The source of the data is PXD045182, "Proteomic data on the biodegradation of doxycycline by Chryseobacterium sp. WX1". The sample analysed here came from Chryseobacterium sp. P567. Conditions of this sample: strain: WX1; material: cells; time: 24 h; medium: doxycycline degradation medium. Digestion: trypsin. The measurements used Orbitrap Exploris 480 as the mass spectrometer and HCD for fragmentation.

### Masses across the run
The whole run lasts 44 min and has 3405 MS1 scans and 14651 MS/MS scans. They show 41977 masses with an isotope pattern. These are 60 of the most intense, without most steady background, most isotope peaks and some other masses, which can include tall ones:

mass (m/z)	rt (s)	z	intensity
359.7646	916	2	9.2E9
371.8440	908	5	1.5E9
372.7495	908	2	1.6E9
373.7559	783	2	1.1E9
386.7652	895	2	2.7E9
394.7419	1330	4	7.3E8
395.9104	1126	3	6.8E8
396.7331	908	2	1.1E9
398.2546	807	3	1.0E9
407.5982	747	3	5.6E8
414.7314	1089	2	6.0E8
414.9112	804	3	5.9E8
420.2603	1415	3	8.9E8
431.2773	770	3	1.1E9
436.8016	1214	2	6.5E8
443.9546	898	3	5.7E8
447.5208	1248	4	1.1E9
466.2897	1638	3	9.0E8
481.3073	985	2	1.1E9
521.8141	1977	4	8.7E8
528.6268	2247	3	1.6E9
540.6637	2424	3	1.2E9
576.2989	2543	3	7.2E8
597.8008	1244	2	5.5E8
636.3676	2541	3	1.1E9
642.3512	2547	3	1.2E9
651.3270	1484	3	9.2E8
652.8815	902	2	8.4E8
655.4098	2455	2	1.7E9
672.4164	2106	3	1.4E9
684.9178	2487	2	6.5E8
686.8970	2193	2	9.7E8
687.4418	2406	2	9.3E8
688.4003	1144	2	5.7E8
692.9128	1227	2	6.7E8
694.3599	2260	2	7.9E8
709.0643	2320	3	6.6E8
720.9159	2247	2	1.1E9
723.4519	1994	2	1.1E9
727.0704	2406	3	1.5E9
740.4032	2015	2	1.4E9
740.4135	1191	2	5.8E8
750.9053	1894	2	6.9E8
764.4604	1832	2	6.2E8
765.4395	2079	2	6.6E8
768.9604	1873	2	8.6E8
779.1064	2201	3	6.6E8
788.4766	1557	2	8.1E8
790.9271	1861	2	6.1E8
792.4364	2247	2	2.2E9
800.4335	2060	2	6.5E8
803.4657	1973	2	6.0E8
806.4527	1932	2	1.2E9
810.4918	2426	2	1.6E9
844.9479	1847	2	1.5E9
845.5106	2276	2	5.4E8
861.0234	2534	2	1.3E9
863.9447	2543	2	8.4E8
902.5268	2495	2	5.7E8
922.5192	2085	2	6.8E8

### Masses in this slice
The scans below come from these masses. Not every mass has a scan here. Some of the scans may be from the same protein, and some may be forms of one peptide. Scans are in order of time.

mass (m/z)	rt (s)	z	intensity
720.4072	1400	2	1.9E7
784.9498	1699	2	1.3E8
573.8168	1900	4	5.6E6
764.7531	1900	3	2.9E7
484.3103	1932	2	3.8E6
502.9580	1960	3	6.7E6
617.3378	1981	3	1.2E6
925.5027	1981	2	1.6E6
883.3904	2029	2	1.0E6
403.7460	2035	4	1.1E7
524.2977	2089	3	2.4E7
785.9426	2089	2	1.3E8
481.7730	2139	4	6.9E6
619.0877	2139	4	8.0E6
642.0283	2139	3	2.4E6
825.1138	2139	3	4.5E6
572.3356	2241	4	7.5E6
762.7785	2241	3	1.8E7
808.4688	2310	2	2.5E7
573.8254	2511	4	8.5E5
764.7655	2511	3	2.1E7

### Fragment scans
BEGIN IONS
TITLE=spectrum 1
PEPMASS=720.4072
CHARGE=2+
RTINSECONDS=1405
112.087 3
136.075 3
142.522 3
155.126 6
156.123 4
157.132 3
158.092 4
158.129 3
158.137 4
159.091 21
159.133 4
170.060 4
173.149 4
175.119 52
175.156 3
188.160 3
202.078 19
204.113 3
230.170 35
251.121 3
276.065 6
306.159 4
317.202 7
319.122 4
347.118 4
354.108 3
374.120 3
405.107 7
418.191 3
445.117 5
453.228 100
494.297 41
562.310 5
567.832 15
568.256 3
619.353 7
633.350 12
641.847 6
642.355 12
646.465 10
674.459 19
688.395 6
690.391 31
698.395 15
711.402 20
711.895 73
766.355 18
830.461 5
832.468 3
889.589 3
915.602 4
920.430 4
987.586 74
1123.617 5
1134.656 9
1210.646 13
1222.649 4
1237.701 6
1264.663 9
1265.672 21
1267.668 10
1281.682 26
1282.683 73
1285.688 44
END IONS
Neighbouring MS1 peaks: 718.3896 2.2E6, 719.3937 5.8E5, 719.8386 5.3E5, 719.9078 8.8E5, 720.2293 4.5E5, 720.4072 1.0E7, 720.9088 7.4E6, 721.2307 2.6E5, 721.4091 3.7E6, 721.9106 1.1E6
Peak assignments: 175.119 -> y1, 306.159 -> y2, 453.228 -> y3, 568.256 -> y4, 766.355 -> y6, 1123.617 -> y7, 562.310 -> y7++, 317.202 -> b1, 674.459 -> b2, 987.586 -> b5, 494.297 -> b5++, 1134.656 -> b6, 567.832 -> b6++, 633.350 -> b7++, 158.092 -> y1-NH3, 646.465 -> a2, 711.402 -> prec-H2O++, 711.895 -> prec-NH3++, 112.087 -> immonium R-NH3, 230.170 -> intact tag
Interpretation: [TMT6plex]-SK[TMT6plex]PTDFMR
ID confidence: 99%

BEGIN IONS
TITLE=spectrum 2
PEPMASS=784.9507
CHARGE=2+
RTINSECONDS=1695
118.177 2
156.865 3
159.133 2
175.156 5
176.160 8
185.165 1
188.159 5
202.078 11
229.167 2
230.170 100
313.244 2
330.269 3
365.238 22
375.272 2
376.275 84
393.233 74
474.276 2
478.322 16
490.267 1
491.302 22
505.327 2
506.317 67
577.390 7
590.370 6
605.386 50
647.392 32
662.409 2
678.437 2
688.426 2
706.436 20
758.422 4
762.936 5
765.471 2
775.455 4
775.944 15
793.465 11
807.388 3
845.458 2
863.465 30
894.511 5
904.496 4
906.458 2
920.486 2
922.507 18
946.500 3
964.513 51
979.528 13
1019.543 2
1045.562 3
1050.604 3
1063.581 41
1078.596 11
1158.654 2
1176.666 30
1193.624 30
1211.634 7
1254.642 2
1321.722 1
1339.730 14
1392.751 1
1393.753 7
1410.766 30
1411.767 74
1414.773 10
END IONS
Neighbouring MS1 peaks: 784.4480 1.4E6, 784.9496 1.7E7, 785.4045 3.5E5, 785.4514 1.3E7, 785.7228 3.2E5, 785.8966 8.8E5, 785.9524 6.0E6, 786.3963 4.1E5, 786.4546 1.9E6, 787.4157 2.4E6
Peak assignments: 376.275 -> y1, 491.302 -> y2, 590.370 -> y3, 647.392 -> y4, 863.465 -> y6, 964.513 -> y7, 1063.581 -> y8, 1176.666 -> y9, 393.233 -> b1, 506.317 -> b2, 605.386 -> b3, 706.436 -> b4, 793.465 -> b5, 922.507 -> b6, 979.528 -> b7, 1078.596 -> b8, 1193.624 -> b9, 474.276 -> y2-NH3, 758.422 -> y5-H2O, 845.458 -> y6-H2O, 946.500 -> y7-H2O, 1045.562 -> y8-H2O, 1158.654 -> y9-H2O, 688.426 -> b4-H2O, 775.455 -> b5-H2O, 904.496 -> b6-H2O, 365.238 -> a1, 478.322 -> a2, 577.390 -> a3, 678.437 -> a4, 765.471 -> a5, 894.511 -> a6, 1050.604 -> a8, 775.944 -> prec-H2O++, 230.170 -> intact tag
Interpretation: [TMT6plex]-YIVTSEGVDK[TMT6plex]
ID confidence: 99%

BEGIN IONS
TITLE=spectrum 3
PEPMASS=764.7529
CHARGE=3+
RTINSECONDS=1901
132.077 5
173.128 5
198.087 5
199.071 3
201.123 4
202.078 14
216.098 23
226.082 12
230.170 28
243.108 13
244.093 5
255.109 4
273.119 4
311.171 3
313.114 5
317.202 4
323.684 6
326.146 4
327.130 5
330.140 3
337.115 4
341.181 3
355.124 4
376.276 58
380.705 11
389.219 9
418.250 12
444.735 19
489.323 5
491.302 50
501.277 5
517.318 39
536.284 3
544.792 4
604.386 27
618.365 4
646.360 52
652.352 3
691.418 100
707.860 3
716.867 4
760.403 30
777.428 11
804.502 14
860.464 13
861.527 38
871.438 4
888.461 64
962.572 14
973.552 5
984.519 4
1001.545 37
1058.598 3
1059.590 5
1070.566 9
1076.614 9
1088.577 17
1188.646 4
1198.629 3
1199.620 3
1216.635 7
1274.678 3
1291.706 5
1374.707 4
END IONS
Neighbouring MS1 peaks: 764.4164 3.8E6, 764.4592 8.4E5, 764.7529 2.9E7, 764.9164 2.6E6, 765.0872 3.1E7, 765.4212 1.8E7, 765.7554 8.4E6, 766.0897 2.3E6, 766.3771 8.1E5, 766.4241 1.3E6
Peak assignments: 376.276 -> y1, 491.302 -> y2, 604.386 -> y3, 691.418 -> y4, 804.502 -> y5, 861.527 -> y6, 962.572 -> y7, 1076.614 -> y8, 1291.706 -> y10, 317.202 -> b1, 418.250 -> b2, 517.318 -> b3, 646.360 -> b4, 760.403 -> b5, 888.461 -> b6, 1001.545 -> b7, 1088.577 -> b8, 1216.635 -> b9, 1058.598 -> y8-H2O, 1059.590 -> y8-NH3, 1274.678 -> y10-NH3, 871.438 -> b6-NH3, 984.519 -> b7-NH3, 1070.566 -> b8-H2O, 1198.629 -> b9-H2O, 1199.620 -> b9-NH3, 489.323 -> a3, 618.365 -> a4, 860.464 -> a6, 973.552 -> a7, 1188.646 -> a9, 173.128 -> int. TV-CO, 198.087 -> int. SQ-H2O, 201.123 -> int. TV, 216.098 -> int. SQ, 226.082 -> int. EN-H2O, 243.108 -> int. NQ, 244.093 -> int. EN, 255.109 -> int. NTG-H2O, 273.119 -> int. NTG, 330.140 -> int. SQN, 230.170 -> intact tag
Interpretation: [TMT6plex]-STVENQLSQNTGISIDK[TMT6plex]
ID confidence: 99%

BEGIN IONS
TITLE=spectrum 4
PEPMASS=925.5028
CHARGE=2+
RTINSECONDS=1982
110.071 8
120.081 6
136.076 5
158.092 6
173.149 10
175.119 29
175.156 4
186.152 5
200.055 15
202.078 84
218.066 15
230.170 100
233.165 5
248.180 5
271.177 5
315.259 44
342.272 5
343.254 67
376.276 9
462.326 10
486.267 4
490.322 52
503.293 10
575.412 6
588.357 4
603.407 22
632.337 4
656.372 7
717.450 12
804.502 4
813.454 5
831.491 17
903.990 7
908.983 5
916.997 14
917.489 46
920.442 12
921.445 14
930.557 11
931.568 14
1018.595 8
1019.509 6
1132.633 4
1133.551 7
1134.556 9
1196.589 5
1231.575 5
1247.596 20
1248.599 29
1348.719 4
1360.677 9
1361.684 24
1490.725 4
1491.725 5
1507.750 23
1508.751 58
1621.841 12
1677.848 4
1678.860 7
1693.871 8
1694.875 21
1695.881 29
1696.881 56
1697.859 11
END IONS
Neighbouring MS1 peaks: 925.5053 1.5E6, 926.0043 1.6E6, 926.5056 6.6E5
Peak assignments: 175.119 -> y1, 503.293 -> y4, 632.337 -> y5, 920.442 -> y8, 1019.509 -> y9, 1133.551 -> y10, 1247.596 -> y11, 1360.677 -> y12, 1507.750 -> y13, 343.254 -> b1, 490.322 -> b2, 603.407 -> b3, 717.450 -> b4, 831.491 -> b5, 930.557 -> b6, 158.092 -> y1-NH3, 271.177 -> y2-NH3, 486.267 -> y4-NH3, 1490.725 -> y13-NH3, 315.259 -> a1, 462.326 -> a2, 575.412 -> a3, 120.081 -> immonium F, 230.170 -> intact tag, 921.445 -> y8 isotope, 1134.556 -> y10 isotope, 1248.599 -> y11 isotope, 1491.725 -> y13-NH3 isotope
Interpretation: [TMT6plex]-IFINNVSNSENTLR
ID confidence: 99%

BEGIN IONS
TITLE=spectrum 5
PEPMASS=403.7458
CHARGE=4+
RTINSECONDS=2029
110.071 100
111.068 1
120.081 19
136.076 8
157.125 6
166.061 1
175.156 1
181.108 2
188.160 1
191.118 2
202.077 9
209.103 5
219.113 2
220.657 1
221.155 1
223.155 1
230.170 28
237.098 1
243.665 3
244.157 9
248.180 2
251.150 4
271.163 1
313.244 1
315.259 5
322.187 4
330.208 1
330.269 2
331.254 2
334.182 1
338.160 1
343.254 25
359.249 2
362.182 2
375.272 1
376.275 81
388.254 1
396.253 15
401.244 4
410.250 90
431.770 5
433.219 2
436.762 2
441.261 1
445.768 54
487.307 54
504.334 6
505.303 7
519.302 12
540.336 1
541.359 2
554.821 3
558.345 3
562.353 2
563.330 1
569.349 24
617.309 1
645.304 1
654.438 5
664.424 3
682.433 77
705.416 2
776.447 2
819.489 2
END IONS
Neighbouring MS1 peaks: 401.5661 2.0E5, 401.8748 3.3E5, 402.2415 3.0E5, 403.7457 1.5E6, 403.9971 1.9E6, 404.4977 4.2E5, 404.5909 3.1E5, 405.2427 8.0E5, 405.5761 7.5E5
Peak assignments: 376.275 -> y1, 504.334 -> y2, 343.254 -> b1, 569.349 -> b3, 682.433 -> b4, 819.489 -> b5, 410.250 -> b5++, 445.768 -> b6++, 519.302 -> b7++, 554.821 -> b8++, 359.249 -> y1-NH3, 487.307 -> y2-NH3, 244.157 -> y2-NH3++, 558.345 -> y3-NH3, 705.416 -> y4-NH3, 776.447 -> y5-NH3, 664.424 -> b4-H2O, 401.244 -> b5-H2O++, 436.762 -> b6-H2O++, 315.259 -> a1, 541.359 -> a3, 654.438 -> a4, 181.108 -> int. HA-CO, 191.118 -> int. AF-CO, 209.103 -> int. HA, 219.113 -> int. AF, 223.155 -> int. LH-CO, 251.150 -> int. LH, 322.187 -> int. LHA, 110.071 -> immonium H, 120.081 -> immonium F, 230.170 -> intact tag
Interpretation: [TMT6plex]-LPELHAFAQK[TMT6plex]
ID confidence: 99%

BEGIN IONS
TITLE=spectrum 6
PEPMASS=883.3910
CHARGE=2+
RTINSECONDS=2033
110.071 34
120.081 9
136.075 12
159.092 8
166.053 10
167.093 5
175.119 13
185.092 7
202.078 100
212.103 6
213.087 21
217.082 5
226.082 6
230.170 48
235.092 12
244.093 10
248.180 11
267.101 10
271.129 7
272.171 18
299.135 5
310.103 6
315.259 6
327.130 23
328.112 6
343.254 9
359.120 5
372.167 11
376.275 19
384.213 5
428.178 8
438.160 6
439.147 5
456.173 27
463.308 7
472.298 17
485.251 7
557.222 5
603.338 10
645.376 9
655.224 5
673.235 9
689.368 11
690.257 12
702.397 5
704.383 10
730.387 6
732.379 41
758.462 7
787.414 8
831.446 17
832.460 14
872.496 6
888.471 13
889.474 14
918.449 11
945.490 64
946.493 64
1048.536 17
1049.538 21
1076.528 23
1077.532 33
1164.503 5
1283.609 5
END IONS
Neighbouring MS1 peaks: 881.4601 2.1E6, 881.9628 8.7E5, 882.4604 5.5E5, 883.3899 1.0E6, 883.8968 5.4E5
Peak assignments: 235.092 -> y2, 690.257 -> y6, 343.254 -> b1, 472.298 -> b2, 603.338 -> b3, 732.379 -> b4, 831.446 -> b5, 888.471 -> b6, 945.490 -> b7, 1076.528 -> b8, 217.082 -> y2-H2O, 673.235 -> y6-NH3, 315.259 -> a1, 704.383 -> a4, 1048.536 -> a8, 327.130 -> int. PDN, 359.120 -> int. DNE, 456.173 -> int. PDNE, 557.222 -> int. PDNET, 230.170 -> intact tag, 889.474 -> b6 isotope, 946.493 -> b7 isotope, 1049.538 -> a8 isotope
Interpretation: [TMT6plex]-LEMEVGGMPDNETD
ID confidence: 99%

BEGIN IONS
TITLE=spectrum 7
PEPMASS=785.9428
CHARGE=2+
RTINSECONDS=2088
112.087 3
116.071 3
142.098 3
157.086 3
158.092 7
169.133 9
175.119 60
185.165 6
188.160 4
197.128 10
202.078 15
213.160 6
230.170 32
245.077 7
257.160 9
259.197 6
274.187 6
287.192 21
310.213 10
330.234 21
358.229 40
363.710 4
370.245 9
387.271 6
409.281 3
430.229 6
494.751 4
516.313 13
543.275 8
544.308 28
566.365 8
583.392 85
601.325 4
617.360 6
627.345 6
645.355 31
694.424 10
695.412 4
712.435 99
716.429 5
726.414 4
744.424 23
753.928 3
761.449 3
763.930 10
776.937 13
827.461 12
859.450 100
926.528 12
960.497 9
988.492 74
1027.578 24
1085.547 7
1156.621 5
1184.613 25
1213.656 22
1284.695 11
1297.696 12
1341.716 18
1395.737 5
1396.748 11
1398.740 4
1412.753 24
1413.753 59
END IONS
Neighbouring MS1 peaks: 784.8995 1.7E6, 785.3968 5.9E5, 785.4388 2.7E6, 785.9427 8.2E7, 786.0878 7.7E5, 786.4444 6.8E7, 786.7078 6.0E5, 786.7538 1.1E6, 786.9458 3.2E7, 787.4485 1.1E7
Peak assignments: 175.119 -> y1, 274.187 -> y2, 387.271 -> y3, 583.392 -> y5, 712.435 -> y6, 827.461 -> y7, 926.528 -> y8, 1027.578 -> y9, 1213.656 -> y10, 1284.695 -> y11, 287.192 -> b1, 358.229 -> b2, 544.308 -> b3, 645.355 -> b4, 744.424 -> b5, 859.450 -> b6, 988.492 -> b7, 1085.547 -> b8, 1184.613 -> b9, 1297.696 -> b10, 158.092 -> y1-NH3, 257.160 -> y2-NH3, 370.245 -> y3-NH3, 566.365 -> y5-NH3, 694.424 -> y6-H2O, 695.412 -> y6-NH3, 627.345 -> b4-H2O, 726.414 -> b5-H2O, 259.197 -> a1, 330.234 -> a2, 516.313 -> a3, 617.360 -> a4, 716.429 -> a5, 960.497 -> a7, 1156.621 -> a9, 776.937 -> prec-H2O++, 169.133 -> int. PV-CO, 185.165 -> int. VL-CO, 197.128 -> int. PV, 213.160 -> int. VL, 245.077 -> int. DE, 310.213 -> int. PVL, 409.281 -> int. PVLV, 112.087 -> immonium R-NH3, 230.170 -> intact tag
Interpretation: [TMT6plex]-GAWTVDEPVLVR
ID confidence: 99%

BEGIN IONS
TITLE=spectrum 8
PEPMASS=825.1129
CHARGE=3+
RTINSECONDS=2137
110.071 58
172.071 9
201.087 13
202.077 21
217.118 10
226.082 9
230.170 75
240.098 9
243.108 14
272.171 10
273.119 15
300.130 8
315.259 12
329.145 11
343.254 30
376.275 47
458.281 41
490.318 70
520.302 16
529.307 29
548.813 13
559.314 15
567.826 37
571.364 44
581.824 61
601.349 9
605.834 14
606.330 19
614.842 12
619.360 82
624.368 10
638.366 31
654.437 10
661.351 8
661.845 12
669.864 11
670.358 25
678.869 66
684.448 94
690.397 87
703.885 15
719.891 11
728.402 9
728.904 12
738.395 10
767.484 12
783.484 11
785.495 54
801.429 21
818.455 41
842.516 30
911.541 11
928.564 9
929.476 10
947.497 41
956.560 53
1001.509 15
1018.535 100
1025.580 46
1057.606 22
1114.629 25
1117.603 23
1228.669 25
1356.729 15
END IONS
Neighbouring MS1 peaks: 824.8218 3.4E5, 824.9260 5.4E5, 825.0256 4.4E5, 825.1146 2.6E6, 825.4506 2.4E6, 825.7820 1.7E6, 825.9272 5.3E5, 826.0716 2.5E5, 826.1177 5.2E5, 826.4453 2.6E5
Peak assignments: 376.275 -> y1, 490.318 -> y2, 619.360 -> y3, 690.397 -> y4, 818.455 -> y5, 947.497 -> y6, 1018.535 -> y7, 1117.603 -> y8, 343.254 -> b1, 458.281 -> b2, 571.364 -> b3, 684.448 -> b4, 785.495 -> b5, 842.516 -> b6, 956.560 -> b7, 1057.606 -> b8, 1114.629 -> b9, 1228.669 -> b10, 1356.729 -> b11, 601.349 -> y3-H2O, 801.429 -> y5-NH3, 1001.509 -> y7-NH3, 767.484 -> b5-H2O, 315.259 -> a1, 928.564 -> a7, 172.071 -> int. GN, 201.087 -> int. AE, 243.108 -> int. NQ, 273.119 -> int. TGN, 300.130 -> int. GNQ, 329.145 -> int. AEQ, 230.170 -> intact tag
Interpretation: [TMT6plex]-IDLLTGNTGNQVAEQAENK[TMT6plex]
ID confidence: 99%

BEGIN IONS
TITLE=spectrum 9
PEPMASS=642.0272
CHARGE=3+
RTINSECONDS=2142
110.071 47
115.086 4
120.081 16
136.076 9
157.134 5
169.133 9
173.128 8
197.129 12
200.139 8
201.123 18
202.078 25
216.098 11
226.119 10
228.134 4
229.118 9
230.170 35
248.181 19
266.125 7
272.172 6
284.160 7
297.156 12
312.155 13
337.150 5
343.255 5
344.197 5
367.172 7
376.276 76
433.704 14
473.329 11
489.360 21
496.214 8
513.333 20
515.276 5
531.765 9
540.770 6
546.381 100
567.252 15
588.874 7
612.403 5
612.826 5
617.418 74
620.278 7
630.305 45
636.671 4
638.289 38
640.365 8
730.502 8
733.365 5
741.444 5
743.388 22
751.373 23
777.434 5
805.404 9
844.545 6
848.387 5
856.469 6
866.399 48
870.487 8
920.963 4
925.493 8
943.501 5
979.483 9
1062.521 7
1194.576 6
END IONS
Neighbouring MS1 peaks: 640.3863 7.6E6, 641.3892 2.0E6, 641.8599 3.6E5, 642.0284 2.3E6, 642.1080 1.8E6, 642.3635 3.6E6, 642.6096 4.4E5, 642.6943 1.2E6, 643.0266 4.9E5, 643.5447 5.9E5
Peak assignments: 376.276 -> y1, 489.360 -> y2, 546.381 -> y3, 617.418 -> y4, 730.502 -> y5, 844.545 -> y6, 266.125 -> b3, 367.172 -> b4, 496.214 -> b5, 567.252 -> b6, 638.289 -> b7, 751.373 -> b8, 866.399 -> b9, 433.704 -> b9++, 979.483 -> b10, 540.770 -> b11++, 1194.576 -> b12, 620.278 -> b7-H2O, 733.365 -> b8-H2O, 848.387 -> b9-H2O, 1062.521 -> b11-H2O, 531.765 -> b11-H2O++, 200.139 -> int. NL-CO, 201.123 -> int. ID-CO, 216.098 -> int. TN, 228.134 -> int. NL, 229.118 -> int. ID, 110.071 -> immonium H, 230.170 -> intact tag
Interpretation: AGHTEAAIDLTNLAGLK[TMT6plex]
ID confidence: 99%

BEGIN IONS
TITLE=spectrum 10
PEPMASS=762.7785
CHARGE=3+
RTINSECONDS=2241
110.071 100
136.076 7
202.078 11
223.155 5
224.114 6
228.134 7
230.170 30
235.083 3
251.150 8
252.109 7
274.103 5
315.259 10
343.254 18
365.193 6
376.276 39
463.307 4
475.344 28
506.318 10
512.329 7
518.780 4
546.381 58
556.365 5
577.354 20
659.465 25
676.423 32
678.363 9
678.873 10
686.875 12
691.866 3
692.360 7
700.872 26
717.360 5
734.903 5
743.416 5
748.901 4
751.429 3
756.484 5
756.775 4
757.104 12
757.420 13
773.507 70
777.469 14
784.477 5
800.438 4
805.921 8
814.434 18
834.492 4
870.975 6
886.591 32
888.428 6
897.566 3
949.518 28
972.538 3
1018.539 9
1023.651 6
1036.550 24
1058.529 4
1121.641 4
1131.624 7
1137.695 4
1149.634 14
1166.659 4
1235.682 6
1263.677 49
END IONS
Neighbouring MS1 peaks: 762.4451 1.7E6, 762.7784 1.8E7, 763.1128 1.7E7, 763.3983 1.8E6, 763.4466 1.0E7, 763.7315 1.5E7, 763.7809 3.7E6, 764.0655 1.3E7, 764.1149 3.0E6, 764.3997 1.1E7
Peak assignments: 376.276 -> y1, 475.344 -> y2, 546.381 -> y3, 659.465 -> y4, 773.507 -> y5, 886.591 -> y6, 1023.651 -> y7, 512.329 -> y7++, 1137.695 -> y8, 972.538 -> y16++, 343.254 -> b1, 506.318 -> b2, 577.354 -> b3, 676.423 -> b4, 777.469 -> b5, 834.492 -> b6, 949.518 -> b7, 1036.550 -> b8, 1149.634 -> b9, 1263.677 -> b10, 700.872 -> b11++, 757.420 -> b12++, 814.434 -> b13++, 870.975 -> b14++, 756.484 -> y5-NH3, 1018.539 -> b8-H2O, 1131.624 -> b9-H2O, 691.866 -> b11-H2O++, 692.360 -> b11-NH3++, 748.901 -> b12-NH3++, 805.921 -> b13-NH3++, 315.259 -> a1, 1121.641 -> a9, 1235.682 -> a10, 756.775 -> prec-H2O+++, 757.104 -> prec-NH3+++, 223.155 -> int. HL-CO, 224.114 -> int. NH-CO, 228.134 -> int. LN, 251.150 -> int. HL, 252.109 -> int. NH, 274.103 -> int. TGD, 365.193 -> int. LNH, 110.071 -> immonium H, 136.076 -> immonium Y, 230.170 -> intact tag
Interpretation: [TMT6plex]-IYAVTGDSLNHLNIAVK[TMT6plex]
ID confidence: 99%

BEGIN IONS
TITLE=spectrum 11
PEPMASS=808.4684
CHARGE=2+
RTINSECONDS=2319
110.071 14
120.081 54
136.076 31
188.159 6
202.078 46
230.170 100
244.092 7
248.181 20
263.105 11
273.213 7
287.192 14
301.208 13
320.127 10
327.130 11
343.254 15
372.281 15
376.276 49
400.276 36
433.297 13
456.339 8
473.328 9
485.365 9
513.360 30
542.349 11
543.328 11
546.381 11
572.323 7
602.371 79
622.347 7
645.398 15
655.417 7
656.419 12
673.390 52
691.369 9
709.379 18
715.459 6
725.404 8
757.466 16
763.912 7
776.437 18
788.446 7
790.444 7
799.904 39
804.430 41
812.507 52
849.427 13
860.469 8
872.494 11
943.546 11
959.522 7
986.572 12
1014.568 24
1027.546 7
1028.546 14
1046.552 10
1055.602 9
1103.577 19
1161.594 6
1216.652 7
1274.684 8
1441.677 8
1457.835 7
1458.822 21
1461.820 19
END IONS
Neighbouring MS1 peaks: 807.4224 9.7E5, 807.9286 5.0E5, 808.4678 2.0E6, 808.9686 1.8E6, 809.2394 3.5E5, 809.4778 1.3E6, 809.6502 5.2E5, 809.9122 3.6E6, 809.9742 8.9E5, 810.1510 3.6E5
Peak assignments: 376.276 -> y1, 602.371 -> y3, 715.459 -> y4, 812.507 -> y5, 943.546 -> y6, 1103.577 -> y7, 1216.652 -> y8, 287.192 -> b1, 400.276 -> b2, 513.360 -> b3, 673.390 -> b4, 804.430 -> b5, 1014.568 -> b7, 372.281 -> a2, 485.365 -> a3, 645.398 -> a4, 776.437 -> a5, 986.572 -> a7, 230.170 -> intact tag
Interpretation: [TMT6plex]-GLIC[Carbamidomethyl]MPLPEK[TMT6plex]
ID confidence: 99%

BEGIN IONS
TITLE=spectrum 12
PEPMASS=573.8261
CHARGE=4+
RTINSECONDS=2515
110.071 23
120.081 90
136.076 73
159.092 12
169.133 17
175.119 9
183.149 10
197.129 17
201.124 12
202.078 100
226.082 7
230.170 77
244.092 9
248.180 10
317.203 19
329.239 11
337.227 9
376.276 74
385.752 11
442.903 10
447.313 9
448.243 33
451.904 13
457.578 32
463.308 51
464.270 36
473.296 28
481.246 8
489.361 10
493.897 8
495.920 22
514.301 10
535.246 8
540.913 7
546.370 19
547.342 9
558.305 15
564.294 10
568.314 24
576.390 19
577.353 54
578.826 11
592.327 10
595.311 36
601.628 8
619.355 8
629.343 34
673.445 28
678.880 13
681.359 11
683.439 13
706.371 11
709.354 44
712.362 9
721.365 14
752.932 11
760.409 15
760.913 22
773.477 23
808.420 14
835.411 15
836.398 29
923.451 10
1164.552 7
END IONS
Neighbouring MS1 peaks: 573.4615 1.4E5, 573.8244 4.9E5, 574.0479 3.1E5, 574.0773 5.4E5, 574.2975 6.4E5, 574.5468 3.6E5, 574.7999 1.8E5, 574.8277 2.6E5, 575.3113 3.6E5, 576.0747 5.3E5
Peak assignments: 489.361 -> y2, 683.439 -> y4, 514.301 -> y7++, 578.826 -> y8++, 629.343 -> y9++, 678.880 -> y10++, 760.409 -> y11++, 317.203 -> b1, 464.270 -> b2, 577.353 -> b3, 773.477 -> b5, 110.071 -> immonium H, 120.081 -> immonium F, 136.076 -> immonium Y, 230.170 -> intact tag, 760.913 -> y11++ isotope
Interpretation: [TMT6plex]-SFIPVYVTENMVGHK[TMT6plex]L
ID confidence: 99%

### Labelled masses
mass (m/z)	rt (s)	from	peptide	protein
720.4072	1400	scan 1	[TMT6plex]-SK[TMT6plex]PTDFMR	ribB
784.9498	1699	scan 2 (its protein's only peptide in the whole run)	[TMT6plex]-YIVTSEGVDK[TMT6plex]	1,2-phenylacetyl-CoA epoxidase subunit B (A0A411DSN4) (rests on one peptide)
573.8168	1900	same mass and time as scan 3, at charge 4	[TMT6plex]-STVENQLSQNTGISIDK[TMT6plex]	DUF937 domain-containing protein (A0A411DI01)
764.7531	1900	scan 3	[TMT6plex]-STVENQLSQNTGISIDK[TMT6plex]	DUF937 domain-containing protein (A0A411DI01)
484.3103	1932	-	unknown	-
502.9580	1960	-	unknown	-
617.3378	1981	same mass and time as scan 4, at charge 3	[TMT6plex]-IFINNVSNSENTLR	ribB
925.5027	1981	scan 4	[TMT6plex]-IFINNVSNSENTLR	ribB
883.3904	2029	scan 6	[TMT6plex]-LEMEVGGMPDNETD	Ubiquinone-dependent pyruvate dehydrogenase (A0A411DP70)
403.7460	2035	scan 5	[TMT6plex]-LPELHAFAQK[TMT6plex]	ribB
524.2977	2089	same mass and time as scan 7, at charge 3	[TMT6plex]-GAWTVDEPVLVR	a variant or close relative of ribB
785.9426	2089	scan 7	[TMT6plex]-GAWTVDEPVLVR	a variant or close relative of ribB
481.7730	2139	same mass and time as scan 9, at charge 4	AGHTEAAIDLTNLAGLK[TMT6plex]	ribB
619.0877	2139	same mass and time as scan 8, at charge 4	[TMT6plex]-IDLLTGNTGNQVAEQAENK[TMT6plex]	DUF937 domain-containing protein (A0A411DI01)
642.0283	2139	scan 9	AGHTEAAIDLTNLAGLK[TMT6plex]	ribB
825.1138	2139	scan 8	[TMT6plex]-IDLLTGNTGNQVAEQAENK[TMT6plex]	DUF937 domain-containing protein (A0A411DI01)
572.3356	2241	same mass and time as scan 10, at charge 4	[TMT6plex]-IYAVTGDSLNHLNIAVK[TMT6plex]	Ubiquinone-dependent pyruvate dehydrogenase (A0A411DP70)
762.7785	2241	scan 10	[TMT6plex]-IYAVTGDSLNHLNIAVK[TMT6plex]	Ubiquinone-dependent pyruvate dehydrogenase (A0A411DP70)
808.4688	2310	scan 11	[TMT6plex]-GLIC[Carbamidomethyl]MPLPEK[TMT6plex]	ribB
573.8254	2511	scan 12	[TMT6plex]-SFIPVYVTENMVGHK[TMT6plex]L	rpsS
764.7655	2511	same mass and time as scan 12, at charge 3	[TMT6plex]-SFIPVYVTENMVGHK[TMT6plex]L	rpsS

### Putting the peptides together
- Scans 1, 4, 5, 7, 9 and 11: 6 peptides of 3,4-dihydroxy-2-butanone 4-phosphate synthase (ribB, A0A411DK72, Chryseobacterium indologenes) or of its close relatives.
- Scans 3 and 8: 2 peptides of DUF937 domain-containing protein (EU348_02055, A0A411DI01, Chryseobacterium indologenes). These scans cover residues 4-22 and 97-113 of its 218 residues.
- Scans 6 and 10: 2 peptides of Ubiquinone-dependent pyruvate dehydrogenase (EU348_13655, A0A411DP70, Chryseobacterium indologenes). These scans cover residues 21-37 and 468-481 of its 577 residues.